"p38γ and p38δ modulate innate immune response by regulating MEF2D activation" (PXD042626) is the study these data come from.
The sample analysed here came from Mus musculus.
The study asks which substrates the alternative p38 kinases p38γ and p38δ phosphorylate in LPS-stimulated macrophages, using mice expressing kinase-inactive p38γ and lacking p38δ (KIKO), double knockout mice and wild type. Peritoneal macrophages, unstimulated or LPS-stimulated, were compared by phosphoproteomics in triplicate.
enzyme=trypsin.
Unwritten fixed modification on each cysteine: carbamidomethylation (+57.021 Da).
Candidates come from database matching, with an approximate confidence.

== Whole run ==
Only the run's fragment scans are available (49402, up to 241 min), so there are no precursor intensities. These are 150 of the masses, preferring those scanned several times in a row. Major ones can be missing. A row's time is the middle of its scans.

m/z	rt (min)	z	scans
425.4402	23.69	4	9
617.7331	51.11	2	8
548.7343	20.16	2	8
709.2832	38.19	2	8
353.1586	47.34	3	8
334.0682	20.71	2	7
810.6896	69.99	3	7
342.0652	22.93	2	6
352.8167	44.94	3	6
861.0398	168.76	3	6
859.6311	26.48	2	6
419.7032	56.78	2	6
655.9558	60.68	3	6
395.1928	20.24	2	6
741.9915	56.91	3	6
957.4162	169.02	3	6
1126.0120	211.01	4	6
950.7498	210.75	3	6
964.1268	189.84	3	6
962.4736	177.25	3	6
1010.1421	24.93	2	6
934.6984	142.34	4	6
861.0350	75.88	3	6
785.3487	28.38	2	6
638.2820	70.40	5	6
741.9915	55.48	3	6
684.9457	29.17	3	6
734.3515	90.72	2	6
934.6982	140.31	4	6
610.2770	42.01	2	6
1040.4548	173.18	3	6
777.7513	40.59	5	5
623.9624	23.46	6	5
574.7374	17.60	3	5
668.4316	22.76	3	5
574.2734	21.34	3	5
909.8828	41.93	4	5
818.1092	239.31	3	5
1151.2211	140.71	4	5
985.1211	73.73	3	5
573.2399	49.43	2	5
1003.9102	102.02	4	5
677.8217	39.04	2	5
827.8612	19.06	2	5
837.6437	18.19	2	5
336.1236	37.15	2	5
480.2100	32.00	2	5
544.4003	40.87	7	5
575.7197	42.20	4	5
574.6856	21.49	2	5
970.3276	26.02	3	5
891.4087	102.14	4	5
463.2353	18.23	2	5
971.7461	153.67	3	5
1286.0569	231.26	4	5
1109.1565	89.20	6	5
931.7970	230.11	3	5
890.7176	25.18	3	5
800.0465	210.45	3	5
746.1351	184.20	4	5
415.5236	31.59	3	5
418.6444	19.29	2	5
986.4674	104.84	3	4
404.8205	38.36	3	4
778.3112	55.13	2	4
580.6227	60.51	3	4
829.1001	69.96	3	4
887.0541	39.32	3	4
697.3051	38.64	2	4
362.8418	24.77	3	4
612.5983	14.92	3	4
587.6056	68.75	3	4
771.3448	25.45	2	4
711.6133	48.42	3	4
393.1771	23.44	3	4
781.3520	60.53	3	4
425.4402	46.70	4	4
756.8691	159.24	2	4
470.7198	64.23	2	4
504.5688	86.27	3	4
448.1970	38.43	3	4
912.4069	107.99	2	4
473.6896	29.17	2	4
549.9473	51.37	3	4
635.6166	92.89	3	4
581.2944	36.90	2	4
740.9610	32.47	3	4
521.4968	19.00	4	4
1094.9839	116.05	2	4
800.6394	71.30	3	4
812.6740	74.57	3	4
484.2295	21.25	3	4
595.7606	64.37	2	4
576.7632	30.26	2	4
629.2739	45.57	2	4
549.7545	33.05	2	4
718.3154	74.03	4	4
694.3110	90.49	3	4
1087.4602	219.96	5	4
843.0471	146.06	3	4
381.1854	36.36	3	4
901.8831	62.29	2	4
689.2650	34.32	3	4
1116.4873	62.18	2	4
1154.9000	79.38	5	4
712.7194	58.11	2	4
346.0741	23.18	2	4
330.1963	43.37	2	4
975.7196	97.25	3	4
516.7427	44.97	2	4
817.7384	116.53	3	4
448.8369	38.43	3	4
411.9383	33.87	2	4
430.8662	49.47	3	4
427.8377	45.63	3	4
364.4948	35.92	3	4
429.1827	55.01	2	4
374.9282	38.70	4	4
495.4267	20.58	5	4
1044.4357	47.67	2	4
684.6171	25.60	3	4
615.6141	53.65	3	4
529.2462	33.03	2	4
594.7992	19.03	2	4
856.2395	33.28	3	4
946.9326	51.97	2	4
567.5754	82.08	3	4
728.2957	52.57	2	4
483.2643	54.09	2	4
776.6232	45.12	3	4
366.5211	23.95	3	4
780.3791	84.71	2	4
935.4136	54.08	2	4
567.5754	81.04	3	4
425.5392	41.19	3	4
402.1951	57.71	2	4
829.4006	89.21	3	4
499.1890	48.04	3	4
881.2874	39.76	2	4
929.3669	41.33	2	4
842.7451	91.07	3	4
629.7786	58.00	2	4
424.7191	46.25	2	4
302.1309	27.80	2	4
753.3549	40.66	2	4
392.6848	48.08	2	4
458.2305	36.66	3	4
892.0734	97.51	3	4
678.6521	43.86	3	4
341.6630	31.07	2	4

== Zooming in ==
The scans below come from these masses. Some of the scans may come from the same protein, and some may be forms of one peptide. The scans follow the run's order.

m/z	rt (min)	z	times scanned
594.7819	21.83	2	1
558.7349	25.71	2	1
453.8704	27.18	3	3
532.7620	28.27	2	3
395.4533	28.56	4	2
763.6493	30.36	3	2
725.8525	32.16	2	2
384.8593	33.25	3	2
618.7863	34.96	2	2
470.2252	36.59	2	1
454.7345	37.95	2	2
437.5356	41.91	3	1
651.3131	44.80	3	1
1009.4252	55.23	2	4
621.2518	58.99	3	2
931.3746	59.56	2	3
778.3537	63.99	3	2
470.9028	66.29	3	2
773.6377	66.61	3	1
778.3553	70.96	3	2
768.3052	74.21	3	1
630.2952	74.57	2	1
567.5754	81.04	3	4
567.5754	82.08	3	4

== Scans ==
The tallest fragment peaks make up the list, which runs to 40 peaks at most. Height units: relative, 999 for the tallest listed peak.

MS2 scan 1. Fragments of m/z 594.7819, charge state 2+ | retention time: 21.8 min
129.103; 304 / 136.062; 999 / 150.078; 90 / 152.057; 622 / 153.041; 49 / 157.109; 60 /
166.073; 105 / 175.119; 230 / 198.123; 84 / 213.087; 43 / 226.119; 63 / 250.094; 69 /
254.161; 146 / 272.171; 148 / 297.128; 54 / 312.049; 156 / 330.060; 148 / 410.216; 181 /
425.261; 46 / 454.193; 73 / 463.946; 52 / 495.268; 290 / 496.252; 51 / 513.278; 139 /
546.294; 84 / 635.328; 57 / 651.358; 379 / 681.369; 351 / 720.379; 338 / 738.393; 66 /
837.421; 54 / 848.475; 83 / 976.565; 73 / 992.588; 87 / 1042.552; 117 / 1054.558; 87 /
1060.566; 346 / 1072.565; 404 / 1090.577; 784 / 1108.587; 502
Fragment assignments:
157.109,y1-H2O
175.119,y1
254.161,b2
410.216,b4-H3PO4
495.268,y5-H2O
496.252,y5-NH3
513.278,y5
681.369,y7
837.421,y9-H3PO4
Interpretation: RPSS(ph)PAPGPSR
Confidence: fair, 70%
Other candidates: RPS(ph)SPAPGPSR (speculative, 20%)
Same sequence; the site is what is uncertain.
Protein: Histone H3-like centromeric protein A (Cenpa, O35216)

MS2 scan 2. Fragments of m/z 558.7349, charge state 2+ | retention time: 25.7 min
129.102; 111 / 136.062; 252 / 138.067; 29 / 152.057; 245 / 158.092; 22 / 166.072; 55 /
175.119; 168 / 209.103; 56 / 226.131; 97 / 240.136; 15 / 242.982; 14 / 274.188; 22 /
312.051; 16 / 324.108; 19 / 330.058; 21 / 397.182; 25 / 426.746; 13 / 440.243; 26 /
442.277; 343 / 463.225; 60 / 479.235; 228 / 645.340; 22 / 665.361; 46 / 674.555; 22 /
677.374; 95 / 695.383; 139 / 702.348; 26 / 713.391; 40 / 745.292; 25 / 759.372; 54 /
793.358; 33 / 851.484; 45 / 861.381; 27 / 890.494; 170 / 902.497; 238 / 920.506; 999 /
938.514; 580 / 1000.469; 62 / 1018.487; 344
Fragment assignments:
158.092,y1-NH3
175.119,y1
226.131,b2-H3PO4
274.188,y2
324.108,b2
397.182,y7^2
442.277,y4
695.383,y7-H3PO4
793.358,y7
851.484,y8-H3PO4
Interpretation: S(ph)RPSS(ph)PAVR
Confidence: good, 85%
Other candidates: S(ph)RPS(ph)SPAVR (speculative, 15%)
Same sequence; the site is what is uncertain.
Protein: Zinc finger Ran-binding domain-containing protein 2 (Zranb2, Q9R020)

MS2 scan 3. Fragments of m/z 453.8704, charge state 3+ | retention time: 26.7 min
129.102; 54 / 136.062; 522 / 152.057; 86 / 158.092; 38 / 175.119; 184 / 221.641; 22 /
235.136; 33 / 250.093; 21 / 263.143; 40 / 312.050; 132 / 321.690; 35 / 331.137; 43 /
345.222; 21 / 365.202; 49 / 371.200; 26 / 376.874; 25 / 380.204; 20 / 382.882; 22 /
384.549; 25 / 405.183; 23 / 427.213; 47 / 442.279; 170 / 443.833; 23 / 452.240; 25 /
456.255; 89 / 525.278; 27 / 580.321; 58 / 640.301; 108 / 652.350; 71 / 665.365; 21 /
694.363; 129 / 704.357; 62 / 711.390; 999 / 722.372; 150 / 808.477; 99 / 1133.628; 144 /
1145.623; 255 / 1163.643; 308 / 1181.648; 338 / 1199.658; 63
Fragment assignments:
158.092,y1-NH3
175.119,y1
221.641,y4^2
235.136,b4-H3PO4^2
345.222,y3
442.279,y4
Interpretation: S(ph)RSRPSS(ph)PAVR
Confidence: tentative, 45%
Other candidates: SRS(ph)RPSS(ph)PAVR (speculative, 35%)
Same sequence; the site is what is uncertain.
Protein: Zinc finger Ran-binding domain-containing protein 2 (Zranb2, Q9R020), if the peptide is right

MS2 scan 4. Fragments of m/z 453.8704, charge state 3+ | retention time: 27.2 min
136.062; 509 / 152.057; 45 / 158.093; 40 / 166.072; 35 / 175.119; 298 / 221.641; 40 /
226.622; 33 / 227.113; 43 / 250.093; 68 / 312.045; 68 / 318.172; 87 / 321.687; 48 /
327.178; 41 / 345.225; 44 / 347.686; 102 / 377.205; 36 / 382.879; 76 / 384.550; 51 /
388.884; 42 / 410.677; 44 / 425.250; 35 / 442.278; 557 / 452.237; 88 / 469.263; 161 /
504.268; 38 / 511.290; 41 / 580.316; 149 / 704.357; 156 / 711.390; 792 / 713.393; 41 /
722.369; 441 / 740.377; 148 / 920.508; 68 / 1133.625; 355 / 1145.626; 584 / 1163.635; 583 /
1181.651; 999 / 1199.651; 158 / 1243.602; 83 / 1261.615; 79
Fragment assignments:
158.093,y1-NH3
175.119,y1
221.641,y4^2
227.113,b2-NH3
327.178,b6-H3PO4^2
345.225,y3
410.677,b7-H3PO4^2
425.250,y4-NH3
442.278,y4
469.263,b4-H3PO4
511.290,y5-H3PO4
Interpretation: SRS(ph)RPSS(ph)PAVR
Confidence: fair, 70%
Other candidates: S(ph)RSRPSS(ph)PAVR (speculative, 20%); SRSRPS(ph)S(ph)PAVR (speculative, 5%)
Same sequence; the site is what is uncertain.
Protein: Zinc finger Ran-binding domain-containing protein 2 (Zranb2, Q9R020)

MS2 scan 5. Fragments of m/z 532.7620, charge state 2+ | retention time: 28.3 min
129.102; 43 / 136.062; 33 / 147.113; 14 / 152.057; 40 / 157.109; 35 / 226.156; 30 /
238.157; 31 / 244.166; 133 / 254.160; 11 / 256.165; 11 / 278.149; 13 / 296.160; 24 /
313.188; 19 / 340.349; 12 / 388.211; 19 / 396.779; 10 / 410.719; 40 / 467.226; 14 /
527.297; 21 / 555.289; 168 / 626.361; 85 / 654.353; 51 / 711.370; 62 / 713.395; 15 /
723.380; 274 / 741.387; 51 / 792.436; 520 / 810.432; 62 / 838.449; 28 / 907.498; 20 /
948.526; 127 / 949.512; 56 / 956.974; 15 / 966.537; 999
Fragment assignments:
129.102,y1-H2O
147.113,y1
226.156,y2-H2O
244.166,y2
254.160,b2
278.149,b5^2
313.188,y3-H3PO4
410.719,b8-H3PO4^2
467.226,b4-NH3
527.297,a5
555.289,b5
626.361,a6
654.353,b6
713.395,y7-H3PO4
723.380,b7-H3PO4
810.432,y8-H3PO4
Interpretation: RPTEAVS(ph)PK
Confidence: firm, 99%
Protein: Serine and arginine-rich splicing factor 11 (Srsf11, E9Q6E5)

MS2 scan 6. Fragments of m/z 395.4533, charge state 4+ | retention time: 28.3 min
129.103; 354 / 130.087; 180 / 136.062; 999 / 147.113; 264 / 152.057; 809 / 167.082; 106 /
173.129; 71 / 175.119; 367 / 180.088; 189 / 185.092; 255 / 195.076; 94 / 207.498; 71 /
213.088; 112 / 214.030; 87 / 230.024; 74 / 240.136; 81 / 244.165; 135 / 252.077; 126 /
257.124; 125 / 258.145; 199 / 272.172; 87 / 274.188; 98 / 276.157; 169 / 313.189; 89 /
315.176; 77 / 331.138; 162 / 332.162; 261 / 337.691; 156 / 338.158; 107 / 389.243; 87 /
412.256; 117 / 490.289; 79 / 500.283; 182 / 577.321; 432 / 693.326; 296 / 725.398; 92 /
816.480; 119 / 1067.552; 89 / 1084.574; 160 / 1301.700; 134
Fragment assignments:
129.103,y1-H2O
130.087,y1-NH3
147.113,y1
185.092,b3-H2O^2
240.136,b2-H2O
244.165,y2
258.145,b2
313.189,y3-H3PO4
412.256,y4-H3PO4
Interpretation: KEEKRPTEAVS(ph)PK
Confidence: good, 85%
Protein: Serine and arginine-rich splicing factor 11 (Srsf11, E9Q6E5)

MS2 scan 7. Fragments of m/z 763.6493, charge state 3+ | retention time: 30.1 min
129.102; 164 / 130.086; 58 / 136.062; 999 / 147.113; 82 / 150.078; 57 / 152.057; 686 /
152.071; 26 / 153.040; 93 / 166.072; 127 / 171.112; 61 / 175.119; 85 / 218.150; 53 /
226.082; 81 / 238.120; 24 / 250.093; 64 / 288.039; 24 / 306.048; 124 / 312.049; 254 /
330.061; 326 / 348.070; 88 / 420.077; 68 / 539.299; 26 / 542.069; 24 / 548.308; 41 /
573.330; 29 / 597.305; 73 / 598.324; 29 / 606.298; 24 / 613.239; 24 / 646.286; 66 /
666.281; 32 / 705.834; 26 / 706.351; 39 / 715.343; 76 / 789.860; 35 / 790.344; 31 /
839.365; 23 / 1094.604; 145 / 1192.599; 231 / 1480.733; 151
Fragment assignments:
129.102,y1-H2O
130.086,y1-NH3
147.113,y1
218.150,y2
238.120,b3-H3PO4
598.324,y6
613.239,b6-H3PO4
789.860,y15^2
1480.733,y15-H3PO4
Interpretation: T(ph)PGCQSPGPGHRS(ph)PDSGHVAK
Confidence: tentative, 55%
Other candidates: TPGCQS(ph)PGPGHRS(ph)PDSGHVAK (speculative, 30%)
Same sequence; the site is what is uncertain.
Protein: Axin-1 (Axin1, O35625)

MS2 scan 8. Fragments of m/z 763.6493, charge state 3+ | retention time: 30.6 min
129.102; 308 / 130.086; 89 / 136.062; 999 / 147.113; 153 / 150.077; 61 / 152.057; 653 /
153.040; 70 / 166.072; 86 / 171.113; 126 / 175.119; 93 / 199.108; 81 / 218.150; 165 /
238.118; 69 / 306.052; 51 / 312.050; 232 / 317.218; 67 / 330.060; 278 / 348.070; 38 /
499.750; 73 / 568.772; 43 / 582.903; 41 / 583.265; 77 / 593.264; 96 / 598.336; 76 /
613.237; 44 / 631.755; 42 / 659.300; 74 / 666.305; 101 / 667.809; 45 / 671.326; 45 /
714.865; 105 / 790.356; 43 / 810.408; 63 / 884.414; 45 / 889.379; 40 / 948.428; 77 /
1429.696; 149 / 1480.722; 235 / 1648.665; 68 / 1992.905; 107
Fragment assignments:
129.102,y1-H2O
130.086,y1-NH3
147.113,y1
171.113,a2
199.108,b2
218.150,y2
238.118,b3-H2O
317.218,y3
593.264,PDSGHV internal
598.336,y6
613.237,b6-H3PO4
810.408,y8
1480.722,y15-H3PO4
Interpretation: TPGCQS(ph)PGPGHRS(ph)PDSGHVAK
Confidence: fair, 80%
Other candidates: T(ph)PGCQSPGPGHRS(ph)PDSGHVAK (speculative, 10%)
Same sequence; the site is what is uncertain.
Protein: Axin-1 (Axin1, O35625)

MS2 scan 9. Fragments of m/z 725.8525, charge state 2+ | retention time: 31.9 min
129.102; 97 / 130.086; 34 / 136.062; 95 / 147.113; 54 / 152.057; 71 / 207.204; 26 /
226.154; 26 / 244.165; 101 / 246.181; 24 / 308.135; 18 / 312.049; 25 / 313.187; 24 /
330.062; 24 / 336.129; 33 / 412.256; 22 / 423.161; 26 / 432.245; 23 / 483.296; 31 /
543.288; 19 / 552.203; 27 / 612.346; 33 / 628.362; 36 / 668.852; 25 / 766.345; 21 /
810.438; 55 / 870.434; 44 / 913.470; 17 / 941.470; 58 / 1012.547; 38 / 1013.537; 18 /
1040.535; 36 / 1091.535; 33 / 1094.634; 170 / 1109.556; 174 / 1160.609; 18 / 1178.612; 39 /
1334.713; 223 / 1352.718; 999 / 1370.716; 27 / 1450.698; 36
Relative to scan 5, this peptide measures about 386.18 Da heavier. The peaks in common include scan 5's y1 and y2. Moved by the same mass: scan 5's b5 to 941.470 (b8 here), b6 to 1040.535 (b9 here).
Fragment assignments:
129.102,y1-H2O
130.086,y1-NH3
147.113,y1
226.154,y2-H2O
244.165,y2
313.187,y3-H3PO4
412.256,y4-H3PO4
483.296,y5-H3PO4
543.288,b4
810.438,y8-H3PO4
870.434,b7
913.470,a8
941.470,b8
1012.547,a9
1040.535,b9
1094.634,y10-H3PO4
1109.556,b10-H3PO4
1450.698,precursor
Interpretation: EEKRPTEAVS(ph)PK
Confidence: firm, 99%
Protein: Serine and arginine-rich splicing factor 11 (Srsf11, E9Q6E5)

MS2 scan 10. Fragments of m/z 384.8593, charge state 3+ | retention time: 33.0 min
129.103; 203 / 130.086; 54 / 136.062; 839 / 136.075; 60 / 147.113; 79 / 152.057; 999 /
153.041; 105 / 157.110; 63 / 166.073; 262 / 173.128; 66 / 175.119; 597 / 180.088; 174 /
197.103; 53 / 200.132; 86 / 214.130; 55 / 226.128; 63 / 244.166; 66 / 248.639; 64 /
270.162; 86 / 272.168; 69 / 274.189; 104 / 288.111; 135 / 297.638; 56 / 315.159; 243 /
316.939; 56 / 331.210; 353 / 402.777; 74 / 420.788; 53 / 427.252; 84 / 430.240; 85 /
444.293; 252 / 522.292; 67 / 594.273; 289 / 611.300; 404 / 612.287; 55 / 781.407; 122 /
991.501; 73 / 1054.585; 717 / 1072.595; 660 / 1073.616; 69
Fragment assignments:
157.110,y1-H2O
175.119,y1
197.103,b2-NH3
214.130,b2
248.639,b5-H3PO4^2
274.189,y2
331.210,y3
427.252,b4
444.293,y4
611.300,b6-H3PO4
781.407,b8-H3PO4
Interpretation: GRRGS(ph)DIGVR
Confidence: firm, 99%
Protein: SH3 domain-binding protein 5-like (Sh3bp5l, Q99LH9)

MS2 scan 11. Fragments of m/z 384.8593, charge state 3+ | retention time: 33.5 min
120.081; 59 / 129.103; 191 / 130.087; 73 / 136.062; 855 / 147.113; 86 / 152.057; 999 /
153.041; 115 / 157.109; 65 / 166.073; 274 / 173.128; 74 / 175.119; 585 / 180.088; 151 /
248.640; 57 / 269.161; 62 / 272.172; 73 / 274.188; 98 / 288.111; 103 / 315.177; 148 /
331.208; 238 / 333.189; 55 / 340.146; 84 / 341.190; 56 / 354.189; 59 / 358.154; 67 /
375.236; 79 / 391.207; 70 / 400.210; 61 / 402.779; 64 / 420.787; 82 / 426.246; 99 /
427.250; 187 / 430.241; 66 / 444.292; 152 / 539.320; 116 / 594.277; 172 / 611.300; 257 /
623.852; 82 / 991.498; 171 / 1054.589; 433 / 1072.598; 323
Same precursor as scan 10 and at about the same time. Shared peaks include scan 10's b4, y1, y2, y3 and y4.
Fragment assignments:
157.109,y1-H2O
175.119,y1
248.640,b5-H3PO4^2
274.188,y2
331.208,y3
391.207,b8-H3PO4^2
427.250,b4
444.292,y4
611.300,b6-H3PO4
Interpretation: GRRGS(ph)DIGVR
Confidence: firm, 99%
Protein: SH3 domain-binding protein 5-like (Sh3bp5l, Q99LH9)

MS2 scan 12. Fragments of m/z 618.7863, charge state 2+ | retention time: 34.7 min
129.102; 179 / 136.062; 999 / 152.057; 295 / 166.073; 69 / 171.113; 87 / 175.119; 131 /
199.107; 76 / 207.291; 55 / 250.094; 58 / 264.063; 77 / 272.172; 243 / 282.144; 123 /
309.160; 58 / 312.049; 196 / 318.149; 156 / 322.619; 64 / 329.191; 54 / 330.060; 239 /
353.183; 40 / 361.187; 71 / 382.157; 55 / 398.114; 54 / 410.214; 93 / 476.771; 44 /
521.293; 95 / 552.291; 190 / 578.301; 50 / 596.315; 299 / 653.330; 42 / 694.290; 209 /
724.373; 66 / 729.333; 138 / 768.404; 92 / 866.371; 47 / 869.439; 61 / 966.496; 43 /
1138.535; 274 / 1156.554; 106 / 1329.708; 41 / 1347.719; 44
Fragment assignments:
175.119,y1
272.172,y2
353.183,b4-H2O
596.315,y6-H3PO4
694.290,y6
768.404,y8-H3PO4
866.371,y8
869.439,y9-H3PO4
966.496,y10-H3PO4
Interpretation: ATPTTAPGTS(ph)PR
Confidence: good, 85%
Other candidates: ATPTTAPGT(ph)SPR (speculative, 10%)
Same sequence; the site is what is uncertain.
Protein: Arf-GAP with GTPase, ANK repeat and PH domain-containing protein 3 (Agap3, Q8VHH5)

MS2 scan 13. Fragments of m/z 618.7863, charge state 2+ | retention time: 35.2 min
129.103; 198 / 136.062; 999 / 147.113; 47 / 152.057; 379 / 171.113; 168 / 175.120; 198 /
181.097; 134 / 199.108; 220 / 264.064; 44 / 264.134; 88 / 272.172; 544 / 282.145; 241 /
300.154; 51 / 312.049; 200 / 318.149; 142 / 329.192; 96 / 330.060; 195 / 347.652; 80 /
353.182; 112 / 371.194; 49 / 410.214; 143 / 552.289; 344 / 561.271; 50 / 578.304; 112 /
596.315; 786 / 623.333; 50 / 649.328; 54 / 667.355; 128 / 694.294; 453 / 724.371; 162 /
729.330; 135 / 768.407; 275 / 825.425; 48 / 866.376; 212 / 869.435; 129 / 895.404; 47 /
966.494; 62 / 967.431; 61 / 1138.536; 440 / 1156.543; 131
The same precursor as scan 12 and at about the same time. The peaks in common include that scan's y1, y2, y6 and y8.
Fragment assignments:
175.120,y1
272.172,y2
282.145,TPT-H2O internal
300.154,TPT internal
347.652,y6^2
353.182,b4-H2O
371.194,b4
596.315,y6-H3PO4
667.355,y7-H3PO4
694.294,y6
768.407,y8-H3PO4
866.376,y8
869.435,y9-H3PO4
966.494,y10-H3PO4
967.431,y9
Interpretation: ATPTTAPGTS(ph)PR
Confidence: good, 95%
Other candidates: ATPTTAPGT(ph)SPR (speculative, 5%)
Same sequence; the site is what is uncertain.
Protein: Arf-GAP with GTPase, ANK repeat and PH domain-containing protein 3 (Agap3, Q8VHH5)

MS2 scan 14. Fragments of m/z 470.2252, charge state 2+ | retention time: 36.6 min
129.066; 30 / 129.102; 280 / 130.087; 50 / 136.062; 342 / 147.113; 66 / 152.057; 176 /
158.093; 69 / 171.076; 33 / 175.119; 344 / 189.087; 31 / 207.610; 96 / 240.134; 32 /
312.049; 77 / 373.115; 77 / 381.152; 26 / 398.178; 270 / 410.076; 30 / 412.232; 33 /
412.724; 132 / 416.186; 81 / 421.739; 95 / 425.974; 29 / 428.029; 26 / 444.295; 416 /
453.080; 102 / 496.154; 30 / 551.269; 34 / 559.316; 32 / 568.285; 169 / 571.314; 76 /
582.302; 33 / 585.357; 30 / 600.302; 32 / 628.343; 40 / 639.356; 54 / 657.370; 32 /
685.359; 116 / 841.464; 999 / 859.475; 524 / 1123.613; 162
Fragment assignments:
158.093,y1-NH3
175.119,y1
398.178,b4-H3PO4
444.295,y4
496.154,b4
559.316,y5
568.285,b6-H3PO4
628.343,y6-H3PO4
685.359,y7-H3PO4
Interpretation: RGS(ph)DIGVR
Confidence: firm, 99%
Protein: SH3 domain-binding protein 5-like (Sh3bp5l, Q99LH9)

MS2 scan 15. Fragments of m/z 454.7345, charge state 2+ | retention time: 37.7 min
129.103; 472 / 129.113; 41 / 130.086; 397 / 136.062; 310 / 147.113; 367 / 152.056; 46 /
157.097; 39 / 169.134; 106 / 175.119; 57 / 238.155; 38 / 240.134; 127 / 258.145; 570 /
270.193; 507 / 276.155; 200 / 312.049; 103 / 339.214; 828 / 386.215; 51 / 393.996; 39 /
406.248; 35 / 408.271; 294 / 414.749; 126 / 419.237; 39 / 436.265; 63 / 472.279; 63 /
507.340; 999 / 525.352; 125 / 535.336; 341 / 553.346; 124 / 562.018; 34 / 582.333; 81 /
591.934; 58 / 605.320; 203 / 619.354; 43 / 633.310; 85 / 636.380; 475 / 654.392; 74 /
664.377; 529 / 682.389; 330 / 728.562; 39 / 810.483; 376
Fragment assignments:
129.103,y1-H2O
129.113,a1
130.086,y1-NH3
147.113,y1
258.145,y2-H2O
270.193,b2
276.155,y2
339.214,b3-H3PO4
436.265,b4-H3PO4
472.279,y4
535.336,b5-H3PO4
605.320,a5
633.310,b5
664.377,b6-H3PO4
Interpretation: RLS(ph)PVEK
Confidence: firm, 98%
Protein: Transcription factor ETV6 (Etv6, P97360)

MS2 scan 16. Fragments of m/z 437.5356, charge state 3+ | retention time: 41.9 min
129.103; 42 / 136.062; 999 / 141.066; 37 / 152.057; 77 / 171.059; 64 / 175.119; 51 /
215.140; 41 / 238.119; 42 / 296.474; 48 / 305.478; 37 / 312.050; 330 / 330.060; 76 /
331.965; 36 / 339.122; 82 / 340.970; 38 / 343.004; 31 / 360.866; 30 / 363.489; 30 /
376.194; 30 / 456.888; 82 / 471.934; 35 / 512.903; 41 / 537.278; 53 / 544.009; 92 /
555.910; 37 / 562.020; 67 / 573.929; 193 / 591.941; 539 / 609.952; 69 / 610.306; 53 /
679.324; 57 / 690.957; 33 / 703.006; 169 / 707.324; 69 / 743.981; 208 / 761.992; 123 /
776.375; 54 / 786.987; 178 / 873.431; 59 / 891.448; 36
Fragment assignments:
175.119,y1
215.140,a2
376.194,y3
610.306,y5
679.324,y6-H3PO4
776.375,y7-H3PO4
873.431,y8-H3PO4
Interpretation: LEPPPS(ph)PHSNR
Confidence: good, 90%
Protein: Arf-GAP with GTPase, ANK repeat and PH domain-containing protein 3 (Agap3, Q8VHH5)

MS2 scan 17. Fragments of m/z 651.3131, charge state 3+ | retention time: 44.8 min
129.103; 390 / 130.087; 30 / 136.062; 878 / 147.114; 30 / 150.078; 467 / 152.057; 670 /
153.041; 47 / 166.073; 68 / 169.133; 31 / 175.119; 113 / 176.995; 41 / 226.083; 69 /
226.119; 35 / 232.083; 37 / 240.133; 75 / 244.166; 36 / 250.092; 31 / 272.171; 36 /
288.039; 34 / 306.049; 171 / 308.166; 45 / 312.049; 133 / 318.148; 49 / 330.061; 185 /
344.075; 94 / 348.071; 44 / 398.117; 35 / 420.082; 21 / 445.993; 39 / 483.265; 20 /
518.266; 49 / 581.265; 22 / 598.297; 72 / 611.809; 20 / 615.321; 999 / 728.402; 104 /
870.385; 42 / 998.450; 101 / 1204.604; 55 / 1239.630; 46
Fragment assignments:
175.119,y1
226.119,PGA internal
308.166,y6^2
518.266,y5
598.297,y6-NH3
615.321,y6
728.402,y7
870.385,b9-H3PO4
998.450,b10-H3PO4
1239.630,b12-H3PO4
Interpretation: KAT(ph)EGQGSEQKIPGATNR
Confidence: tentative, 55%
Other candidates: KATEGQGS(ph)EQKIPGATNR (speculative, 30%)
Same sequence; the site is what is uncertain.
Protein: Antithrombin-III (SERPINC1, P41361, Bos taurus), a common contaminant

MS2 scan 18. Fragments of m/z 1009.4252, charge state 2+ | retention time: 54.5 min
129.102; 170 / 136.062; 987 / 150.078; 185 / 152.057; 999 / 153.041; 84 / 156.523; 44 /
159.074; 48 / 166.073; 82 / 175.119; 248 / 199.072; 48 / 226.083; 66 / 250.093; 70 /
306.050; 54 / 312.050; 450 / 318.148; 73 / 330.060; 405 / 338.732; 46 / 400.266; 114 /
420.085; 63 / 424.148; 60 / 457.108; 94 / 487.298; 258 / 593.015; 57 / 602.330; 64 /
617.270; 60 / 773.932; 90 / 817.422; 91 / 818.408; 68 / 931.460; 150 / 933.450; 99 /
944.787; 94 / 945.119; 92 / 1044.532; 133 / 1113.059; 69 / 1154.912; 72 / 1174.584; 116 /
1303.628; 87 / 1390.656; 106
Fragment assignments:
159.074,b2
175.119,y1
400.266,y3
487.298,y4
602.330,y5
817.422,y7
931.460,y8
1044.532,y9
Interpretation: SASS(ph)DTSEELNSQDSPKR
Confidence: speculative, 20%
Other candidates: S(ph)ASSDTSEELNSQDSPKR (speculative, 20%); SASSDTS(ph)EELNSQDSPKR (speculative, 20%); SAS(ph)SDTSEELNSQDSPKR (speculative, 15%)
Same sequence; the site is what is uncertain.
Protein: Na(+)/H(+) exchange regulatory cofactor NHE-RF1 (Nherf1, P70441), if the peptide is right

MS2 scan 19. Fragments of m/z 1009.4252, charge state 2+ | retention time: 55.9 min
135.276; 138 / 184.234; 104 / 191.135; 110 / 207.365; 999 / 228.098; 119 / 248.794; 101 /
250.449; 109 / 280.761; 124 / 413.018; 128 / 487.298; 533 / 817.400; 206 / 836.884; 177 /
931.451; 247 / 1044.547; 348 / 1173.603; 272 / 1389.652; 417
Fragment assignments:
228.098,b3-H3PO4
487.298,y4
931.451,y8
1044.547,y9
1173.603,y10
1389.652,y12
Interpretation: SAS(ph)SDTSEELNSQDSPKR
Confidence: tentative, 40%
Other candidates: S(ph)ASSDTSEELNSQDSPKR (speculative, 20%); SASS(ph)DTSEELNSQDSPKR (speculative, 20%); SASSDT(ph)SEELNSQDSPKR (speculative, 10%)
Same sequence; the site is what is uncertain.
Protein: Na(+)/H(+) exchange regulatory cofactor NHE-RF1 (Nherf1, P70441)

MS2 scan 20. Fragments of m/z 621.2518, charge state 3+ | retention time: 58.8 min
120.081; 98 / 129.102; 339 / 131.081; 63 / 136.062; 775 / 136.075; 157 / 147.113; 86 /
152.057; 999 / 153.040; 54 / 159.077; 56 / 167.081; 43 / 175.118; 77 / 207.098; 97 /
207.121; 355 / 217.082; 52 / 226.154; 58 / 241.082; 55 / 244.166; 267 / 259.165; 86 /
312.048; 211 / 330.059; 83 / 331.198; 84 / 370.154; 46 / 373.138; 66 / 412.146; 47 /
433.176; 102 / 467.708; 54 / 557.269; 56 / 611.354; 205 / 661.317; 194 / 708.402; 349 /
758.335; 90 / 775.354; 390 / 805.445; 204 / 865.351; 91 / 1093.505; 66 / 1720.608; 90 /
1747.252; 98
Fragment assignments:
129.102,y1-H2O
131.081,a2
147.113,y1
159.077,b2
226.154,y2-H2O
244.166,y2
331.198,y3
661.317,y6
758.335,y7-NH3
775.354,y7
Interpretation: SASS(ph)DTSEELNSQDSPK
Confidence: speculative, 25%
Other candidates: SAS(ph)SDTSEELNSQDSPK (speculative, 25%); SASSDTS(ph)EELNSQDSPK (speculative, 20%); SASSDT(ph)SEELNSQDSPK (speculative, 15%)
Same sequence; the site is what is uncertain.
Protein: Na(+)/H(+) exchange regulatory cofactor NHE-RF1 (Nherf1, P70441)

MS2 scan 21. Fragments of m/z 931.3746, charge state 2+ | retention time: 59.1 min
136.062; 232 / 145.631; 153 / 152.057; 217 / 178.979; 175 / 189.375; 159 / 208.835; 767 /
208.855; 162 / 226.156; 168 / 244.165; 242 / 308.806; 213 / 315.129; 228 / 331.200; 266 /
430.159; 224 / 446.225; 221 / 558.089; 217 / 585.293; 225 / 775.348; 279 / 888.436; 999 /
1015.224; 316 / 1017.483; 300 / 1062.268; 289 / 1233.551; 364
Fragment assignments:
226.156,y2-H2O
244.165,y2
315.129,b4-H3PO4
331.200,y3
430.159,b5-H3PO4
446.225,y4
775.348,y7
888.436,y8
1017.483,y9
1233.551,y11
Interpretation: SASS(ph)DTSEELNSQDSPK
Confidence: tentative, 50%
Other candidates: SAS(ph)SDTSEELNSQDSPK (speculative, 30%); S(ph)ASSDTSEELNSQDSPK (speculative, 10%)
Same sequence; the site is what is uncertain.
Protein: Na(+)/H(+) exchange regulatory cofactor NHE-RF1 (Nherf1, P70441)

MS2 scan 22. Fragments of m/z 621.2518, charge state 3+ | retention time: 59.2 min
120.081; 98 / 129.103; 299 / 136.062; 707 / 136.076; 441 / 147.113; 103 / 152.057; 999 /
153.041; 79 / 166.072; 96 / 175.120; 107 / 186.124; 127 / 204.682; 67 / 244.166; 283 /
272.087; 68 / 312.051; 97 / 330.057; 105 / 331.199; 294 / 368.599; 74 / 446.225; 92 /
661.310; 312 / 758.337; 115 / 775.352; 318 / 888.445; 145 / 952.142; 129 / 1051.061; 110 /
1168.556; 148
Fragment assignments:
129.103,y1-H2O
147.113,y1
244.166,y2
331.199,y3
446.225,y4
661.310,y6
758.337,y7-NH3
775.352,y7
888.445,y8
Interpretation: SASS(ph)DTSEELNSQDSPK
Confidence: speculative, 20%
Other candidates: S(ph)ASSDTSEELNSQDSPK (speculative, 20%); SASSDTS(ph)EELNSQDSPK (speculative, 20%); SAS(ph)SDTSEELNSQDSPK (speculative, 20%)
Same sequence; the site is what is uncertain.
Protein: Na(+)/H(+) exchange regulatory cofactor NHE-RF1 (Nherf1, P70441), if the peptide is right

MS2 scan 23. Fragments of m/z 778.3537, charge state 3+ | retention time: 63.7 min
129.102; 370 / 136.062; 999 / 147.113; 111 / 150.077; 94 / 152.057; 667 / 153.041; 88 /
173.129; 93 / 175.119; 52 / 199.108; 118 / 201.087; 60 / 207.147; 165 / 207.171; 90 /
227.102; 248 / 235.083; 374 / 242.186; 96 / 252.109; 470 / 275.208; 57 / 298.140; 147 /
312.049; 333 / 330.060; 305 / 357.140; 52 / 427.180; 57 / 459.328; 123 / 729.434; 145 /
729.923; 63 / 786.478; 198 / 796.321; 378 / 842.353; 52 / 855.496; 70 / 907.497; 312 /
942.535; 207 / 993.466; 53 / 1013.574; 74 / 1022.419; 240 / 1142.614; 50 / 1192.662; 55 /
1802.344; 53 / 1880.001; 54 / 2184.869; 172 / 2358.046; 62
Fragment assignments:
129.102,y1-H2O
147.113,y1
235.083,b2-NH3
252.109,b2
275.208,y2
298.140,PEA internal
357.140,PGSD internal
427.180,PEAE internal
459.328,y4
786.478,y9
796.321,b8
942.535,y11-H3PO4
1013.574,y12-H3PO4
1022.419,b10
1142.614,y13-H3PO4
Interpretation: NHPGSDTSPEAEASS(ph)GGGGVALKK
Confidence: fair, 75%
Other candidates: NHPGSDTSPEAEAS(ph)SGGGGVALKK (speculative, 15%)
Same sequence; the site is what is uncertain.
Protein: Large neutral amino acids transporter small subunit 2 (Slc7a8, Q9QXW9)

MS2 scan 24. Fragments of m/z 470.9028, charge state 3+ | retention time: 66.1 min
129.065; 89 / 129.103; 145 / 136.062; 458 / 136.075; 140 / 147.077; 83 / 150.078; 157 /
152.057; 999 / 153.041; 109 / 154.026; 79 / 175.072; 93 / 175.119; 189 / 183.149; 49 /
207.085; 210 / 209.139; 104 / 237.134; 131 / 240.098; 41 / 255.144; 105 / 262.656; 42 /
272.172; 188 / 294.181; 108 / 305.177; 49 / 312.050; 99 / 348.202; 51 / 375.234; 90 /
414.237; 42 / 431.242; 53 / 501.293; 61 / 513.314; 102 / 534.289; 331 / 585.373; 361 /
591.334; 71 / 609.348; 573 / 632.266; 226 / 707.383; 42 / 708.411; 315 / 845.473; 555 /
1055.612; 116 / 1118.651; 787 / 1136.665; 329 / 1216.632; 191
Fragment assignments:
147.077,a2
175.072,b2
175.119,y1
255.144,y2-NH3
272.172,y2
305.177,y5^2
348.202,PLH internal
414.237,y7-H2O^2
591.334,y5-H2O
609.348,y5
708.411,y6
845.473,y7
1055.612,y9
Interpretation: SST(ph)PLHVHTVPR
Confidence: good, 85%
Other candidates: S(ph)STPLHVHTVPR (speculative, 10%); SS(ph)TPLHVHTVPR (speculative, 5%)
Same sequence; the site is what is uncertain.
Protein: Transcription factor ETV6 (Etv6, P97360)

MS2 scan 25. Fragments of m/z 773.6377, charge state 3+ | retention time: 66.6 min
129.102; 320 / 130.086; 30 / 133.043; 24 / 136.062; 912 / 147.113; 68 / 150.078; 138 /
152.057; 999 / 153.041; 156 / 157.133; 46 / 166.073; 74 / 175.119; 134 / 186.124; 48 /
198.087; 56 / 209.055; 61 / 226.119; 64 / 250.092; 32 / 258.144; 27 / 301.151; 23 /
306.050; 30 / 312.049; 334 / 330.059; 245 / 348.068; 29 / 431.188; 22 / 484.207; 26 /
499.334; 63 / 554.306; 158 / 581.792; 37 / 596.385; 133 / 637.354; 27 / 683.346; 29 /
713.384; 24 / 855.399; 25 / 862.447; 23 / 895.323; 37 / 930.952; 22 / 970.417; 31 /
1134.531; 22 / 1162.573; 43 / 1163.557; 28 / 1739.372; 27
Fragment assignments:
175.119,y1
554.306,y5
683.346,y6
855.399,y8
895.323,b7-H3PO4
970.417,y9
Interpretation: M(ox)REDYDS(ph)VEQDGDEPGPQR
Confidence: fair, 75%
Other candidates: M(ox)REDY(ph)DSVEQDGDEPGPQR (speculative, 15%)
Same sequence; the site is what is uncertain.
Protein: RNA-binding protein 8A (Rbm8a, Q9CWZ3)

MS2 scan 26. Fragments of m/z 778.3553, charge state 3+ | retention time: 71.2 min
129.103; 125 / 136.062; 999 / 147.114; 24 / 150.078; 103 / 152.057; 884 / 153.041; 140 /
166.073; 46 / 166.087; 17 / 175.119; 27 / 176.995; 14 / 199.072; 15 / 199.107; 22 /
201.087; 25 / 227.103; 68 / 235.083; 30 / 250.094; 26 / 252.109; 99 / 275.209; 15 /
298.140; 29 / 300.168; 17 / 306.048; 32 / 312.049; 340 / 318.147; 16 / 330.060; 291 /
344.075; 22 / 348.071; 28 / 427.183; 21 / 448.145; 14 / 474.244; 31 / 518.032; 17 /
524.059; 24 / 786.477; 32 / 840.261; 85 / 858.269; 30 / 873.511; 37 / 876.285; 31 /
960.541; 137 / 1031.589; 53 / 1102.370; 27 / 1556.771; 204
Fragment assignments:
129.103,y1-H2O
147.114,y1
235.083,b2-NH3
252.109,b2
275.209,y2
786.477,y9
858.269,b8-H2O
873.511,y10
876.285,b8
960.541,y11
1031.589,y12
1102.370,b10
Interpretation: NHPGSDTS(ph)PEAEASSGGGGVALKK
Confidence: tentative, 50%
Other candidates: NHPGS(ph)DTSPEAEASSGGGGVALKK (speculative, 30%); NHPGSDT(ph)SPEAEASSGGGGVALKK (speculative, 5%)
Same sequence; the site is what is uncertain.
Protein: Large neutral amino acids transporter small subunit 2 (Slc7a8, Q9QXW9)

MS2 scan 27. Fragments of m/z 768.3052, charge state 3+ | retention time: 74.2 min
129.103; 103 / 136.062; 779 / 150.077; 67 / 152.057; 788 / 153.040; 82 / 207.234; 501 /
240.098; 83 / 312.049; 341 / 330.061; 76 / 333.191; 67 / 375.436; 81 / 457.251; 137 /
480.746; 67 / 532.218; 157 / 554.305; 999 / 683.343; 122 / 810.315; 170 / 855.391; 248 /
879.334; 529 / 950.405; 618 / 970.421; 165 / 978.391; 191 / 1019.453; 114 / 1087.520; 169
Fragment assignments:
457.251,y4
532.218,b4
554.305,y5
683.343,y6
810.315,b6
855.391,y8
879.334,b7-H3PO4
970.421,y9
978.391,b8-H3PO4
Interpretation: MREDYDS(ph)VEQDGDEPGPQR
Confidence: firm, 99%
Protein: RNA-binding protein 8A (Rbm8a, Q9CWZ3)

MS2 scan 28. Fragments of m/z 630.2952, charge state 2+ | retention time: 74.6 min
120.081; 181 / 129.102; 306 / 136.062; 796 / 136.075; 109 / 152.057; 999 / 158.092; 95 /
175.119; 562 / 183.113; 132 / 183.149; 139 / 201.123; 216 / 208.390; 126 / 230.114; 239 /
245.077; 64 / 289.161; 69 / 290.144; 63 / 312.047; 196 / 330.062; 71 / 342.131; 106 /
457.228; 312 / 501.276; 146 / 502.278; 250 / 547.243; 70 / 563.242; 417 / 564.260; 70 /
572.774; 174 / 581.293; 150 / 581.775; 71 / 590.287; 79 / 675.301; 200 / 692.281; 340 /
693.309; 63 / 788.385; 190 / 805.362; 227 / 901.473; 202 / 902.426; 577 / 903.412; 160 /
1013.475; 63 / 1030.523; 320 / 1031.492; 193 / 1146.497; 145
Fragment assignments:
158.092,y1-NH3
175.119,y1
201.123,a2
290.144,y2
342.131,DEP internal
563.242,y5
692.281,y6
805.362,y7
902.426,y8
1146.497,y10
Interpretation: IDEPLEGSEDR
Confidence: good, 95%
Protein: Heterogeneous nuclear ribonucleoprotein K (Hnrnpk, P61979)

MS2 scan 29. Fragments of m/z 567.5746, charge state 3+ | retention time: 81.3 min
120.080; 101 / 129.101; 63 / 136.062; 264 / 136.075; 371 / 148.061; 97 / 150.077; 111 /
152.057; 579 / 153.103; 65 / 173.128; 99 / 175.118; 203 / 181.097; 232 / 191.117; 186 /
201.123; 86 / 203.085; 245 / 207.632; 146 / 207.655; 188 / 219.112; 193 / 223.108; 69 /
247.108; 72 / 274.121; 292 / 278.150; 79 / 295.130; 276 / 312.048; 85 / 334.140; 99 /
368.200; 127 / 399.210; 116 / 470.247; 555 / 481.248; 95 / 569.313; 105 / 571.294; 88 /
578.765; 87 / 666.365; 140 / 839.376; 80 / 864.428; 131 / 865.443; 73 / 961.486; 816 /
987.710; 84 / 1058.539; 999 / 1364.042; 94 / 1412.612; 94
Fragment assignments:
136.075,Imm-Y
173.128,a2
175.118,y1
201.123,b2
368.200,y7-H3PO4^2
399.210,y3
470.247,y4
481.248,y9-H3PO4^2
569.313,y5
578.765,y10^2
666.365,y6
864.428,y8-H3PO4
961.486,y9-H3PO4
1058.539,y10-H3PO4
Interpretation: ISYT(ph)PPES(ph)PVASHR
Confidence: fair, 80%
Other candidates: IS(ph)YTPPES(ph)PVASHR (speculative, 10%); ISY(ph)TPPES(ph)PVASHR (speculative, 10%)
Same sequence; the site is what is uncertain.
Protein: Transcription factor ETV6 (Etv6, P97360)

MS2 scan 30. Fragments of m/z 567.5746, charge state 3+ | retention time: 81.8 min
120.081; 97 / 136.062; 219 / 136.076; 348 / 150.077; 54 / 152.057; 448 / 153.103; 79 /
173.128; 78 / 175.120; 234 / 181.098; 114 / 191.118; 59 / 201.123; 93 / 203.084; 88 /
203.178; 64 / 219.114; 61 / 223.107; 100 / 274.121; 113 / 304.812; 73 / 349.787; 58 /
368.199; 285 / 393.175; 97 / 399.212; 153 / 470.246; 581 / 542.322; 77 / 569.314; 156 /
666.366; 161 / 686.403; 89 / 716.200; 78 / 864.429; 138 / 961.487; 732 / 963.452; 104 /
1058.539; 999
Fragment assignments:
136.076,Imm-Y
173.128,a2
175.120,y1
201.123,b2
368.199,y7-H3PO4^2
399.212,y3
470.246,y4
569.314,y5
666.366,y6
864.429,y8-H3PO4
961.487,y9-H3PO4
1058.539,y10-H3PO4
Interpretation: ISYT(ph)PPES(ph)PVASHR
Confidence: fair, 70%
Other candidates: ISY(ph)TPPES(ph)PVASHR (speculative, 15%); IS(ph)YTPPES(ph)PVASHR (speculative, 10%)
Same sequence; the site is what is uncertain.
Protein: Transcription factor ETV6 (Etv6, P97360)

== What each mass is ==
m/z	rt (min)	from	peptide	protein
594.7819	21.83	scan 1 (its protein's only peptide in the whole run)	RPSS(ph)PAPGPSR (site uncertain)	Cenpa (rests on one peptide)
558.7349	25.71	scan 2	S(ph)RPSS(ph)PAVR (site uncertain)	Zranb2
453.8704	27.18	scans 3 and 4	SRS(ph)RPSS(ph)PAVR (site uncertain)	Zranb2
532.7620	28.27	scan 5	RPTEAVS(ph)PK	Srsf11
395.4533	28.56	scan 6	KEEKRPTEAVS(ph)PK	Srsf11
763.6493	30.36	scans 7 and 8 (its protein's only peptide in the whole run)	TPGCQS(ph)PGPGHRS(ph)PDSGHVAK (site uncertain)	Axin1 (rests on one peptide)
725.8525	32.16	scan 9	EEKRPTEAVS(ph)PK	Srsf11
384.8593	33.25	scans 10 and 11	GRRGS(ph)DIGVR	Sh3bp5l
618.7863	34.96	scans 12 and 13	ATPTTAPGTS(ph)PR (site uncertain)	Agap3
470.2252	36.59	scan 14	RGS(ph)DIGVR	Sh3bp5l
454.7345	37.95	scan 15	RLS(ph)PVEK	Etv6
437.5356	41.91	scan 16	LEPPPS(ph)PHSNR	Agap3
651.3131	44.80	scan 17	KAT(ph)EGQGSEQKIPGATNR (site uncertain)	SERPINC1 of Bos taurus, a contaminant
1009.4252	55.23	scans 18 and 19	SAS(ph)SDTSEELNSQDSPKR (site uncertain)	Nherf1
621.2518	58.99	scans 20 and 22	SASS(ph)DTSEELNSQDSPK (site uncertain)	Nherf1
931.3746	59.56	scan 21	SASS(ph)DTSEELNSQDSPK (site uncertain)	Nherf1
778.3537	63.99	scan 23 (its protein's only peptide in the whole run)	NHPGSDTSPEAEASS(ph)GGGGVALKK (site uncertain)	Slc7a8 (rests on one peptide)
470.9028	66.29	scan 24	SST(ph)PLHVHTVPR (site uncertain)	Etv6
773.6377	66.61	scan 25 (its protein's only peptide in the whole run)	M(ox)REDYDS(ph)VEQDGDEPGPQR (site uncertain)	Rbm8a (rests on one peptide)
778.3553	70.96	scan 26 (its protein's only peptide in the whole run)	NHPGSDTS(ph)PEAEASSGGGGVALKK (site uncertain)	Slc7a8 (rests on one peptide)
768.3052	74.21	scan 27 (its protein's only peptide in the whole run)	MREDYDS(ph)VEQDGDEPGPQR	Rbm8a (rests on one peptide)
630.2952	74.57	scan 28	IDEPLEGSEDR	Hnrnpk
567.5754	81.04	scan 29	ISYT(ph)PPES(ph)PVASHR (site uncertain)	Etv6
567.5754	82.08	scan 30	ISYT(ph)PPES(ph)PVASHR (site uncertain)	Etv6

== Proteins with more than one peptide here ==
- Scans 2 and 4: 2 peptides of Zinc finger Ran-binding domain-containing protein 2 (Zranb2, Q9R020). These scans cover residues 288-298 of its 330 residues. Scan 3 may belong here too.
- Scans 5, 6 and 9: 3 peptides of Serine and arginine-rich splicing factor 11 (Srsf11, E9Q6E5). These scans cover residues 467-479 of its 511 residues.
- Scans 10, 11 and 14: 2 peptides of SH3 domain-binding protein 5-like (Sh3bp5l, Q99LH9). These scans cover residues 373-382 of its 392 residues.
- Scans 12, 13 and 16: 2 peptides of Arf-GAP with GTPase, ANK repeat and PH domain-containing protein 3 (Agap3, Q8VHH5). These scans cover residues 469-480 and 568-578 of its 910 residues.
- Scans 15, 24, 29 and 30: 3 peptides of Transcription factor ETV6 (Etv6, P97360). These scans cover residues 15-40 and 213-219 of its 485 residues.
- Scans 19, 20 and 21: 2 peptides of Na(+)/H(+) exchange regulatory cofactor NHE-RF1 (Nherf1, P70441). These scans cover residues 283-300 of its 355 residues. Scans 18 and 22 may belong here too.